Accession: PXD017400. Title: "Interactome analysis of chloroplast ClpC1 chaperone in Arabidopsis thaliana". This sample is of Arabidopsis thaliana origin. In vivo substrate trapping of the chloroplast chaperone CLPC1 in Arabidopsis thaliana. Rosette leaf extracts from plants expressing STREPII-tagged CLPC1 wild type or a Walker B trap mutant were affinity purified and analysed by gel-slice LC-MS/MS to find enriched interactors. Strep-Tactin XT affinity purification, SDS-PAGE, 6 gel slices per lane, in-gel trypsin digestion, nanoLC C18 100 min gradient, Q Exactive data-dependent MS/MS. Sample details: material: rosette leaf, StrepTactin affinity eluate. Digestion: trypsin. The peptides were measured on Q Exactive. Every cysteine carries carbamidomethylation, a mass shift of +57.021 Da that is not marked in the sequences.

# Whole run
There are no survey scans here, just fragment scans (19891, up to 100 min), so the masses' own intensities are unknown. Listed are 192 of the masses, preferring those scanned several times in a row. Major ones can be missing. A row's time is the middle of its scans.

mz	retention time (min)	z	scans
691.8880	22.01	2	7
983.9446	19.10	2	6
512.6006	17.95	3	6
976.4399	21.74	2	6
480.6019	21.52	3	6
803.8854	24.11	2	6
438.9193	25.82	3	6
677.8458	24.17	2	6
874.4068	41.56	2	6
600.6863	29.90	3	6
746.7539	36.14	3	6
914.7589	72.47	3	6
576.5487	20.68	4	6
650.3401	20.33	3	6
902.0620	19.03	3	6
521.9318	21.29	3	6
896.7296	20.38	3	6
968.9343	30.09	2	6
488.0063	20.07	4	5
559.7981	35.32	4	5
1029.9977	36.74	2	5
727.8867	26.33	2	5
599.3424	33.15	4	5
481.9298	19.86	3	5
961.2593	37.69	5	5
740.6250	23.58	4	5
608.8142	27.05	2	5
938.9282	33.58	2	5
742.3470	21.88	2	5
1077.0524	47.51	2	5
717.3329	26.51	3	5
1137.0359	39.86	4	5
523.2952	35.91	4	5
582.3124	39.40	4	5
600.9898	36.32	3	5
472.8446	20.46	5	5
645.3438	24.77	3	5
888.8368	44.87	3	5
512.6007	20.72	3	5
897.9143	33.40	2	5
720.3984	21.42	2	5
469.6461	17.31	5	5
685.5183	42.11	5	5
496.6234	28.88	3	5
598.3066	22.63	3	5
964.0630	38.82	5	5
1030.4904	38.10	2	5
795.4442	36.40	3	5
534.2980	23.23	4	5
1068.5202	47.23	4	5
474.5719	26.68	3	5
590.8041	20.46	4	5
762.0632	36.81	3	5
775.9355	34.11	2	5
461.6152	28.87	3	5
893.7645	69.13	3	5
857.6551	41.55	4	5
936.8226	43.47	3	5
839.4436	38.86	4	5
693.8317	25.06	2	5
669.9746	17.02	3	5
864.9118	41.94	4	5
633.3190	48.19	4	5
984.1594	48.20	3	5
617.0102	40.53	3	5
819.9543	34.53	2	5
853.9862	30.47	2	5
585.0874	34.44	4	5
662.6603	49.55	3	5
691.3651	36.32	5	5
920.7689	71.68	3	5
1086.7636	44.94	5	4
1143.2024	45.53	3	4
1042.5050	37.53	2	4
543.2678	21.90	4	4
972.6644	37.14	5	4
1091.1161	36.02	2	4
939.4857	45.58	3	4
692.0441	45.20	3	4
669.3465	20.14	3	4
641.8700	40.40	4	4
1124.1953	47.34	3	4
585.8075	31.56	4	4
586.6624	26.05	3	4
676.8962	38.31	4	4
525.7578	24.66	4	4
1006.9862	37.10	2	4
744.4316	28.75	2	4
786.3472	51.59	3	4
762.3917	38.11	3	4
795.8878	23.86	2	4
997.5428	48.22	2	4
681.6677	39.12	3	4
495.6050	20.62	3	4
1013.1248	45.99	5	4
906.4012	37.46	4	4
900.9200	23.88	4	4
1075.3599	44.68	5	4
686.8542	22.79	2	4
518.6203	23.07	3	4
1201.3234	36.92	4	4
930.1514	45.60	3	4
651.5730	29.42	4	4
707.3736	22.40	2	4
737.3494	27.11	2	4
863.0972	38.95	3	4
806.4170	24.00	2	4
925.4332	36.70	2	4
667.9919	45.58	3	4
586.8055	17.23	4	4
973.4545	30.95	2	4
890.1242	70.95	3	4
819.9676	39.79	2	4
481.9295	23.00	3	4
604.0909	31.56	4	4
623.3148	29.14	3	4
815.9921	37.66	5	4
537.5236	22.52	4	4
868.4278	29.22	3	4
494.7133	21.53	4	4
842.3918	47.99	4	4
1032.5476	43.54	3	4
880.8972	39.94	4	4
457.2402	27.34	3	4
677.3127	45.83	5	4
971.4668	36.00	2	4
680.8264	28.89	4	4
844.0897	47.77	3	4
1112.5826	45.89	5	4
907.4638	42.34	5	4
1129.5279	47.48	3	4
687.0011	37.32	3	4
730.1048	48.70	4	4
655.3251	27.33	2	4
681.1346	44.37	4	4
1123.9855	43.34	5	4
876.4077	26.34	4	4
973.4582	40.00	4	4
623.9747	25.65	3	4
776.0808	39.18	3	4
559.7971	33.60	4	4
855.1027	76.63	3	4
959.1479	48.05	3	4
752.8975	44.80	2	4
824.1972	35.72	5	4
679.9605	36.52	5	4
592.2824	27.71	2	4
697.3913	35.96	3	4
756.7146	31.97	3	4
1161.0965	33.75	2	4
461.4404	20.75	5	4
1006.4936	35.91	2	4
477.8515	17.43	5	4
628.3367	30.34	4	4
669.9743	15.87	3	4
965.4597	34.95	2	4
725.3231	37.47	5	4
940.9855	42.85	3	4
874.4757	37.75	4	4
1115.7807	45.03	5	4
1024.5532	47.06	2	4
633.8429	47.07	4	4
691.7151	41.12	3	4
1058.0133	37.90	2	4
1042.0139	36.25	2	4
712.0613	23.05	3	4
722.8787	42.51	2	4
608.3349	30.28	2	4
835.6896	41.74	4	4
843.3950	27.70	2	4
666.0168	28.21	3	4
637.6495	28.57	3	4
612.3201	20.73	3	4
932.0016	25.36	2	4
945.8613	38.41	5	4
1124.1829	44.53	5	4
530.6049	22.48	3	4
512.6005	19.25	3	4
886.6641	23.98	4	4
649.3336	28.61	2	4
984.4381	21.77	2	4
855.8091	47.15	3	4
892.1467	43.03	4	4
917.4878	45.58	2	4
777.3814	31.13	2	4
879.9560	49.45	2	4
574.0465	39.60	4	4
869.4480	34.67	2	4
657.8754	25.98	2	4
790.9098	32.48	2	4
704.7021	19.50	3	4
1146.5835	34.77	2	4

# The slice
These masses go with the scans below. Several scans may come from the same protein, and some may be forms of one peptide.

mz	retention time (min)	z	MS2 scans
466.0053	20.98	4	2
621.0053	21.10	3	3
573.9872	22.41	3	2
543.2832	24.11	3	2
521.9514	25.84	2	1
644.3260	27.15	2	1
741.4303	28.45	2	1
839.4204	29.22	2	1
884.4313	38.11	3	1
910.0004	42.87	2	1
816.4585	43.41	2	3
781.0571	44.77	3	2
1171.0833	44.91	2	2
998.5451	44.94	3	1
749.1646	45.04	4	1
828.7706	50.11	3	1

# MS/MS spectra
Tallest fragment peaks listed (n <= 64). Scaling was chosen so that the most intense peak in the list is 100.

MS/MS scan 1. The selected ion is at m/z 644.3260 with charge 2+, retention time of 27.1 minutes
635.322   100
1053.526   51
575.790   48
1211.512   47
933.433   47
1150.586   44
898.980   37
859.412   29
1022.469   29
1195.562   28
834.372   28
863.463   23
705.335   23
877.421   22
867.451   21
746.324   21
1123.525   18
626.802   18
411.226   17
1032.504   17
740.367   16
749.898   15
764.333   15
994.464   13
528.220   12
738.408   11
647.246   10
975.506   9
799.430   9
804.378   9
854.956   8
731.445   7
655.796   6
Potential peptides:
  HPWEDVLYTK (prob. 0.99)
From: ATP-citrate synthase beta chain protein 1 (ACLB-1, Q9C522) (or a close relative)
Peak annotations:
| m/z | ion |
|---|---|
| 411.226 | y3 |
| 738.408 | y6 |
| 867.451 | y7 |
| 1053.526 | y8 |
| 1150.586 | y9 |
| 575.790 | y9^2+ |
| 764.333 | b6 |
| 877.421 | b7 |
| 647.246 | b5-H2O |
| 746.324 | b6-H2O |
| 859.412 | b7-H2O |
| 1022.469 | b8-H2O |
| 1123.525 | b9-H2O |
| 635.322 | parent-H2O^2+ |
| 740.367 | PWEDVL internal |

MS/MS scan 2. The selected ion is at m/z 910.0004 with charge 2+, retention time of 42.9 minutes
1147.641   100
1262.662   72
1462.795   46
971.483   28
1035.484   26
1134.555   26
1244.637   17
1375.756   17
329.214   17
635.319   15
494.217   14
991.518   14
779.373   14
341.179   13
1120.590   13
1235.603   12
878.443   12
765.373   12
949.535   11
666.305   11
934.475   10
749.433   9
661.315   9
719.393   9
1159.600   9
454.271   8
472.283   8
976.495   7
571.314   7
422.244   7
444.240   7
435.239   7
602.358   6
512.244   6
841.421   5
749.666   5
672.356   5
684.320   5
Potential peptides:
  VTGVSIDPTSLFDIQVK (prob. 0.90)
From: Alpha-glucan phosphorylase 2, cytosolic (PHS2, Q9SD76)
Peak annotations:
| m/z | ion |
|---|---|
| 602.358 | y5 |
| 749.433 | y6 |
| 949.535 | y8 |
| 1147.641 | y10 |
| 1262.662 | y11 |
| 1375.756 | y12 |
| 1462.795 | y13 |
| 444.240 | b5 |
| 672.356 | b7 |
| 1244.637 | y11-H2O |

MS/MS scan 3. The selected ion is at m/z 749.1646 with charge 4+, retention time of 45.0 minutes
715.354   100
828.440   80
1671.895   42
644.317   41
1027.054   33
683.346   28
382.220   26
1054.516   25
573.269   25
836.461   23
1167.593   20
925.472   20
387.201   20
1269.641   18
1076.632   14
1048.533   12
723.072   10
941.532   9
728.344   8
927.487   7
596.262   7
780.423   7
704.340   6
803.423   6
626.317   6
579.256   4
Potential peptides:
  GPNPETPEILKPDVIAPGLNILAAWPDR (prob. 0.90)
From: Subtilisin-like protease SBT1.5 (SBT1.5, Q9LUM3)
Peak annotations:
| m/z | ion |
|---|---|
| 387.201 | y3 |
| 573.269 | y4 |
| 644.317 | y5 |
| 715.354 | y6 |
| 828.440 | y7 |
| 941.532 | y8 |
| 596.262 | b6 |
| 1048.533 | b10 |
| 1671.895 | b16 |
| 836.461 | b16^2+ |
| 1027.054 | b20^2+ |

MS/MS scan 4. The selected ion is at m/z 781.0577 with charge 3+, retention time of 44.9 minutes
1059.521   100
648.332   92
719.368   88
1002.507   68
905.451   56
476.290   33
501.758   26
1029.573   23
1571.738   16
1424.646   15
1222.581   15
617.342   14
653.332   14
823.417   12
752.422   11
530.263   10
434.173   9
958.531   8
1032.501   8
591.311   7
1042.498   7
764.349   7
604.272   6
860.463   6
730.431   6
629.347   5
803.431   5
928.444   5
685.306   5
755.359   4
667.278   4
Potential peptides:
  GTAILNTVFDSYGPWAGDISTR (prob. 0.90)
From: Putative elongation factor TypA-like SVR3, chloroplastic (SVR3, F4K410)
Peak annotations:
| m/z | ion |
|---|---|
| 476.290 | y4 |
| 591.311 | y5 |
| 648.332 | y6 |
| 719.368 | y7 |
| 905.451 | y8 |
| 1002.507 | y9 |
| 501.758 | y9^2+ |
| 1059.521 | y10 |
| 530.263 | y10^2+ |
| 1222.581 | y11 |
| 1424.646 | y13 |
| 1571.738 | y14 |
| 1042.498 | y10-NH3 |
| 752.422 | b8-H2O |

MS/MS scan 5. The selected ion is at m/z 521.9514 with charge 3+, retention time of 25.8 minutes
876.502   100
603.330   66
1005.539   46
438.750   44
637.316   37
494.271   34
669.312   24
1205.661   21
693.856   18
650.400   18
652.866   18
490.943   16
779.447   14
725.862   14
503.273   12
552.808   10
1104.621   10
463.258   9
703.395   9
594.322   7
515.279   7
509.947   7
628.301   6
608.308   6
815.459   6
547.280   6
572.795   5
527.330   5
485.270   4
Potential peptides:
  GTTVTVEPEKLSFR (prob. 0.99)
From: Subtilisin-like protease SBT1.5 (SBT1.5, Q9LUM3)
Peak annotations:
| m/z | ion |
|---|---|
| 650.400 | y5 |
| 779.447 | y6 |
| 876.502 | y7 |
| 438.750 | y7^2+ |
| 1005.539 | y8 |
| 503.273 | y8^2+ |
| 1104.621 | y9 |
| 552.808 | y9^2+ |
| 1205.661 | y10 |
| 603.330 | y10^2+ |
| 652.866 | y11^2+ |
| 703.395 | y12^2+ |
| 494.271 | y8-H2O^2+ |
| 594.322 | y10-H2O^2+ |

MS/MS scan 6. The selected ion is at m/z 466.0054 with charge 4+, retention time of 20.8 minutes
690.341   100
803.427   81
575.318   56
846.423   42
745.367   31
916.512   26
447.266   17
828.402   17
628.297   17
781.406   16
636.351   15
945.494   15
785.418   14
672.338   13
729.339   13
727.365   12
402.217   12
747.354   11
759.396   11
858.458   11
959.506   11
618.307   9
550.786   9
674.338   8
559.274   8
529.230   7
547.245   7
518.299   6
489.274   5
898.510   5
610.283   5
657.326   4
Potential peptides:
  VTVSKDDTVILDGAGDKK (prob. 0.90)
From: Chaperonin CPN60, mitochondrial (CPN60, P29197)
Peak annotations:
| m/z | ion |
|---|---|
| 518.299 | y5 |
| 575.318 | y6 |
| 690.341 | y7 |
| 803.427 | y8 |
| 402.217 | y8^2+ |
| 916.512 | y9 |
| 781.406 | y15^2+ |
| 745.367 | b7 |
| 846.423 | b8 |
| 945.494 | b9 |
| 672.338 | y7-H2O |
| 785.418 | y8-H2O |
| 898.510 | y9-H2O |
| 727.365 | b7-H2O |
| 828.402 | b8-H2O |

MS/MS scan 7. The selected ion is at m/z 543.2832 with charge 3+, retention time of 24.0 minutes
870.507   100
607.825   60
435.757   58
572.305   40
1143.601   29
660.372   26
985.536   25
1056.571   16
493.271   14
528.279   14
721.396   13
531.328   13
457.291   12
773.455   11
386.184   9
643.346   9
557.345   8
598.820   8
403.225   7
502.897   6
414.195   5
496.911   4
Potential peptides:
  ADGGLASADPIEKVER (prob. 0.99)
From: Twinkle homolog protein, chloroplastic/mitochondrial (At1g30680, B5X582)
Peak annotations:
| m/z | ion |
|---|---|
| 531.328 | y4 |
| 660.372 | y5 |
| 773.455 | y6 |
| 870.507 | y7 |
| 435.757 | y7^2+ |
| 985.536 | y8 |
| 493.271 | y8^2+ |
| 1056.571 | y9 |
| 1143.601 | y10 |
| 572.305 | y10^2+ |
| 607.825 | y11^2+ |
| 721.396 | y14^2+ |
| 414.195 | b5 |
| 643.346 | y5-NH3 |
| 598.820 | y11-H2O^2+ |

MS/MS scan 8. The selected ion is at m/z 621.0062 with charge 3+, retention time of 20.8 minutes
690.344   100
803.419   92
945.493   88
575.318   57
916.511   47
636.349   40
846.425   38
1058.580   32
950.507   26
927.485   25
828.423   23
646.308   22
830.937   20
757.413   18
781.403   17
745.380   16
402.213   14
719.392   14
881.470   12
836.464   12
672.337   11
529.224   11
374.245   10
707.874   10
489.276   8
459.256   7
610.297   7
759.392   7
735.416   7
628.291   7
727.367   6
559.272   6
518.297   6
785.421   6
The same neutral mass as scan 6, at another charge and at about the same time. Recurring here: that scan's b9, y5, y6, y7, y8, y8^2+, y9 and y15^2+.
Potential peptides:
  VTVSKDDTVILDGAGDKK (prob. 0.99)
From: Chaperonin CPN60, mitochondrial (CPN60, P29197)
Peak annotations:
| m/z | ion |
|---|---|
| 518.297 | y5 |
| 575.318 | y6 |
| 690.344 | y7 |
| 803.419 | y8 |
| 402.213 | y8^2+ |
| 916.511 | y9 |
| 781.403 | y15^2+ |
| 830.937 | y16^2+ |
| 881.470 | y17^2+ |
| 745.380 | b7 |
| 846.425 | b8 |
| 945.493 | b9 |
| 1058.580 | b10 |
| 707.874 | b14^2+ |
| 672.337 | y7-H2O |
| 785.421 | y8-H2O |
| 727.367 | b7-H2O |
| 828.423 | b8-H2O |
| 927.485 | b9-H2O |

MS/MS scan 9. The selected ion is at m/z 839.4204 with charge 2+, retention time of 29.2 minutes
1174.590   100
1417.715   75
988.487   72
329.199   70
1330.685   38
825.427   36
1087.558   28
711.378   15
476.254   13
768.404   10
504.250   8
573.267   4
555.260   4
Potential peptides:
  M[Oxidation]ISGVSVYGGPGLDPGR (prob. 0.99)
From: Subtilisin-like protease SBT1.5 (SBT1.5, Q9LUM3)
Peak annotations:
| m/z | ion |
|---|---|
| 329.199 | y3 |
| 711.378 | y7 |
| 768.404 | y8 |
| 825.427 | y9 |
| 988.487 | y10 |
| 1087.558 | y11 |
| 1174.590 | y12 |
| 1330.685 | y14 |
| 1417.715 | y15 |
| 504.250 | b5 |
| 573.267 | b6-H2O |
| 476.254 | a5 |

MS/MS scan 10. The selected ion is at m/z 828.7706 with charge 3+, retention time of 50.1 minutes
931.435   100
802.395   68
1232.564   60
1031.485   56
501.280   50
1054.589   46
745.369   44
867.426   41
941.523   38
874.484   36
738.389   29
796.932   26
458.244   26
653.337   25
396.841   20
Potential peptides:
  VLNMVDGVLLVVDSVEGPM[Oxidation]PQTR (prob. 0.90)
From: Putative elongation factor TypA-like SVR3, chloroplastic (SVR3, F4K410)
Peak annotations:
| m/z | ion |
|---|---|
| 501.280 | y4 |
| 745.369 | y6 |
| 802.395 | y7 |
| 931.435 | y8 |
| 1232.564 | y11 |
| 458.244 | b4 |
| 941.523 | b9 |
| 1054.589 | b10 |
| 738.389 | y7-CH4SO |

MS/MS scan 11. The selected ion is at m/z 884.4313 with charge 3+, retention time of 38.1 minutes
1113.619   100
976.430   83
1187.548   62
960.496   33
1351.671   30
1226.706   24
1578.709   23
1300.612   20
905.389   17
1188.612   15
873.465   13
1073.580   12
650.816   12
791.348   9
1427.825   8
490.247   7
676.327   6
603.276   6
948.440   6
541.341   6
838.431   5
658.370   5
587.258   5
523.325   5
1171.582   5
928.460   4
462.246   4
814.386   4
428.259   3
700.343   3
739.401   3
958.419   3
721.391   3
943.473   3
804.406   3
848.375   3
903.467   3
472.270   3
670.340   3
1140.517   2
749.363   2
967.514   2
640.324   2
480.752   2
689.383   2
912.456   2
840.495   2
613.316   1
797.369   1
Potential peptides:
  [Gln->pyro-Glu]-QLQHWDGGAPNLYDISGSAHFINK (prob. 0.99)
From: Twinkle homolog protein, chloroplastic/mitochondrial (At1g30680, B5X582)
Peak annotations:
| m/z | ion |
|---|---|
| 658.370 | y5 |
| 873.465 | y8 |
| 960.496 | y9 |
| 480.752 | y9^2+ |
| 1073.580 | y10 |
| 1188.612 | y11 |
| 1351.671 | y12 |
| 838.431 | y15^2+ |
| 490.247 | b4 |
| 676.327 | b5 |
| 791.348 | b6 |
| 848.375 | b7 |
| 905.389 | b8 |
| 976.430 | b9 |
| 1300.612 | b12 |
| 650.816 | b12^2+ |
| 1578.709 | b14 |
| 943.473 | y9-NH3 |
| 1171.582 | y11-NH3 |
| 958.419 | b9-H2O |
| 1187.548 | b22-NH3^2+ |
| 462.246 | a4 |
| 948.440 | a9 |
Probably co-isolated: VLQSLIPIVDQSVVEK/2 at m/z 884.02, with b5 541.341, y6 689.383, y10 1113.619, y11 1226.706

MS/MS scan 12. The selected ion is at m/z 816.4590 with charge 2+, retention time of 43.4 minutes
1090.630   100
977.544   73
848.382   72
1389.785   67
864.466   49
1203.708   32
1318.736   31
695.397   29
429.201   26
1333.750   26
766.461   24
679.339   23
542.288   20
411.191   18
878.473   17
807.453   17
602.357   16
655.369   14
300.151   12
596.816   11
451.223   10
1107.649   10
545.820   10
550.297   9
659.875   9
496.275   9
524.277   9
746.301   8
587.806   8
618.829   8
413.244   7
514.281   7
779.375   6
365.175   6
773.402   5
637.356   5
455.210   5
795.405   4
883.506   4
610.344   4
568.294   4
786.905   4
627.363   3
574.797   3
Potential peptides:
  EIGELIAKAM[Oxidation]EKVGK (prob. 0.90)
From: Chaperonin CPN60, mitochondrial (CPN60, P29197)
Peak annotations:
| m/z | ion |
|---|---|
| 977.544 | y9 |
| 1090.630 | y10 |
| 545.820 | y10^2+ |
| 1203.708 | y11 |
| 602.357 | y11^2+ |
| 1389.785 | y13 |
| 695.397 | y13^2+ |
| 300.151 | b3 |
| 429.201 | b4 |
| 542.288 | b5 |
| 655.369 | b6 |
| 411.191 | b4-H2O |
| 524.277 | b5-H2O |
| 637.356 | b6-H2O |
| 807.453 | parent-H2O^2+ |
| 413.244 | IGEL internal |

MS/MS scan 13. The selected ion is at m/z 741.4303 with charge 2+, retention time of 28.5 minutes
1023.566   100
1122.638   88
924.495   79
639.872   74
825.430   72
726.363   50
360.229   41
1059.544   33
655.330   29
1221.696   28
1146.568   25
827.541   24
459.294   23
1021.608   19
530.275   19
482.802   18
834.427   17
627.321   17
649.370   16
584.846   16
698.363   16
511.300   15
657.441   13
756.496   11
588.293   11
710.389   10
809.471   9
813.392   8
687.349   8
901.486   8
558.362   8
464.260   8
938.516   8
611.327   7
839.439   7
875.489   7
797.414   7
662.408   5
Potential peptides:
  ALEFGHAVVVVVNK (prob. 0.99)
From: Putative elongation factor TypA-like SVR3, chloroplastic (SVR3, F4K410)
Peak annotations:
| m/z | ion |
|---|---|
| 360.229 | y3 |
| 459.294 | y4 |
| 558.362 | y5 |
| 657.441 | y6 |
| 756.496 | y7 |
| 827.541 | y8 |
| 482.802 | y9^2+ |
| 1021.608 | y10 |
| 584.846 | y11^2+ |
| 649.370 | y12^2+ |
| 655.330 | b6 |
| 726.363 | b7 |
| 825.430 | b8 |
| 924.495 | b9 |
| 1023.566 | b10 |
| 1122.638 | b11 |
| 1221.696 | b12 |
| 698.363 | a7 |

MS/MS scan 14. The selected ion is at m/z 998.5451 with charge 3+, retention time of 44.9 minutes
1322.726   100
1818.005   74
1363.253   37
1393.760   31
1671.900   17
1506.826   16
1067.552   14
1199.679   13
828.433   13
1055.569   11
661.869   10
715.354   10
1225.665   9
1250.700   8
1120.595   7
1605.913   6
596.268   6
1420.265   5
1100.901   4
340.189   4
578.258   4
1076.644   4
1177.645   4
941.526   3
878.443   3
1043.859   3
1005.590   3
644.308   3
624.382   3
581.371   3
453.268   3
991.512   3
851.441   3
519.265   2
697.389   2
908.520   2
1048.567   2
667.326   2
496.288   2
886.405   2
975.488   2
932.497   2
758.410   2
The same neutral mass as scan 3, in a different charge state and at about the same time. The peaks in common include scan 3's b6, b16, y5, y6, y7 and y8.
Potential peptides:
  GPNPETPEILKPDVIAPGLNILAAWPDR (prob. 0.99)
From: Subtilisin-like protease SBT1.5 (SBT1.5, Q9LUM3)
Peak annotations:
| m/z | ion |
|---|---|
| 644.308 | y5 |
| 715.354 | y6 |
| 828.433 | y7 |
| 941.526 | y8 |
| 1055.569 | y9 |
| 1225.665 | y11 |
| 1322.726 | y12 |
| 661.869 | y12^2+ |
| 1393.760 | y13 |
| 697.389 | y13^2+ |
| 1506.826 | y14 |
| 1605.913 | y15 |
| 1818.005 | y17 |
| 1199.679 | y22^2+ |
| 1363.253 | y25^2+ |
| 1420.265 | y26^2+ |
| 596.268 | b6 |
| 1671.900 | b16 |
| 578.258 | b6-H2O |
| 340.189 | PEI internal |
| 453.268 | PEIL internal |
| 581.371 | PEILK internal |
| 667.326 | PETPEI internal |

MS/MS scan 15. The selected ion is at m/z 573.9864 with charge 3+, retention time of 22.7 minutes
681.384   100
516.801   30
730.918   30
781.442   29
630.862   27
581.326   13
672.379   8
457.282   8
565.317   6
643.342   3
Against scan 5, the neutral mass is about 156.11 Da heavier. Moved by the same mass, divided by the ion's charge: that scan's y7^2+ to 516.801 (y8^2+ here), y8^2+ to 581.326 (y9^2+ here), y9^2+ to 630.862 (y10^2+ here), y10^2+ to 681.384 (y11^2+ here), y11^2+ to 730.918 (y12^2+ here).
Potential peptides:
  GTTVTVEPEKLSFRR (prob. 0.99)
From: Subtilisin-like protease SBT1.5 (SBT1.5, Q9LUM3)
Peak annotations:
| m/z | ion |
|---|---|
| 516.801 | y8^2+ |
| 581.326 | y9^2+ |
| 630.862 | y10^2+ |
| 681.384 | y11^2+ |
| 730.918 | y12^2+ |
| 781.442 | y13^2+ |
| 672.379 | y11-H2O^2+ |

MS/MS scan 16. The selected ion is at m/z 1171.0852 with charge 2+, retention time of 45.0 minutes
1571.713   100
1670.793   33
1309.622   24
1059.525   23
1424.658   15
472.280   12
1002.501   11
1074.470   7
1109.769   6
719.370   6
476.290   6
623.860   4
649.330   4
The same neutral mass as scan 4, in a different charge state and at about the same time. Shared peaks include scan 4's y4, y7, y9, y10, y13 and y14.
Potential peptides:
  GTAILNTVFDSYGPWAGDISTR (prob. 0.90)
From: Putative elongation factor TypA-like SVR3, chloroplastic (SVR3, F4K410)
Peak annotations:
| m/z | ion |
|---|---|
| 476.290 | y4 |
| 719.370 | y7 |
| 1002.501 | y9 |
| 1059.525 | y10 |
| 1309.622 | y12 |
| 1424.658 | y13 |
| 1571.713 | y14 |
| 1670.793 | y15 |

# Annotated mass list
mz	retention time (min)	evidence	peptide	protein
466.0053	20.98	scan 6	VTVSKDDTVILDGAGDKK	CPN60
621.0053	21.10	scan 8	VTVSKDDTVILDGAGDKK	CPN60
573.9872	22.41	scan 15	GTTVTVEPEKLSFRR	SBT1.5
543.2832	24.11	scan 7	ADGGLASADPIEKVER	At1g30680
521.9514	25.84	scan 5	GTTVTVEPEKLSFR	SBT1.5
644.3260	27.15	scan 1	HPWEDVLYTK	ACLB-1 (or a close relative)
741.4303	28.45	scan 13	ALEFGHAVVVVVNK	SVR3
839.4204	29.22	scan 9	M[Oxidation]ISGVSVYGGPGLDPGR	SBT1.5
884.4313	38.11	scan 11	[Gln->pyro-Glu]-QLQHWDGGAPNLYDISGSAHFINK	At1g30680
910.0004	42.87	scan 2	VTGVSIDPTSLFDIQVK	PHS2
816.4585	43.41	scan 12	EIGELIAKAM[Oxidation]EKVGK	CPN60
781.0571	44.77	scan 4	GTAILNTVFDSYGPWAGDISTR	SVR3
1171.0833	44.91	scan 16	GTAILNTVFDSYGPWAGDISTR	SVR3
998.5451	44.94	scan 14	GPNPETPEILKPDVIAPGLNILAAWPDR	SBT1.5
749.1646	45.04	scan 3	GPNPETPEILKPDVIAPGLNILAAWPDR	SBT1.5
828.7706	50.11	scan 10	VLNMVDGVLLVVDSVEGPM[Oxidation]PQTR	SVR3

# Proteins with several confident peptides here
- Scans 3, 5, 9, 14 and 15: 4 peptides of Subtilisin-like protease SBT1.5 (SBT1.5, Q9LUM3). These scans cover residues 350-366, 500-527 and 710-724 of its 775 residues.
- Scans 4, 10, 13 and 16: 3 peptides of Putative elongation factor TypA-like SVR3, chloroplastic (SVR3, F4K410). These scans cover residues 165-187, 193-206 and 539-560 of its 675 residues.
- Scans 6, 8 and 12: 2 peptides of Chaperonin CPN60, mitochondrial (CPN60, P29197). These scans cover residues 187-201 and 353-370 of its 577 residues.
- Scans 7 and 11: 2 peptides of Twinkle homolog protein, chloroplastic/mitochondrial (At1g30680, B5X582). These scans cover residues 177-192 and 618-641 of its 709 residues.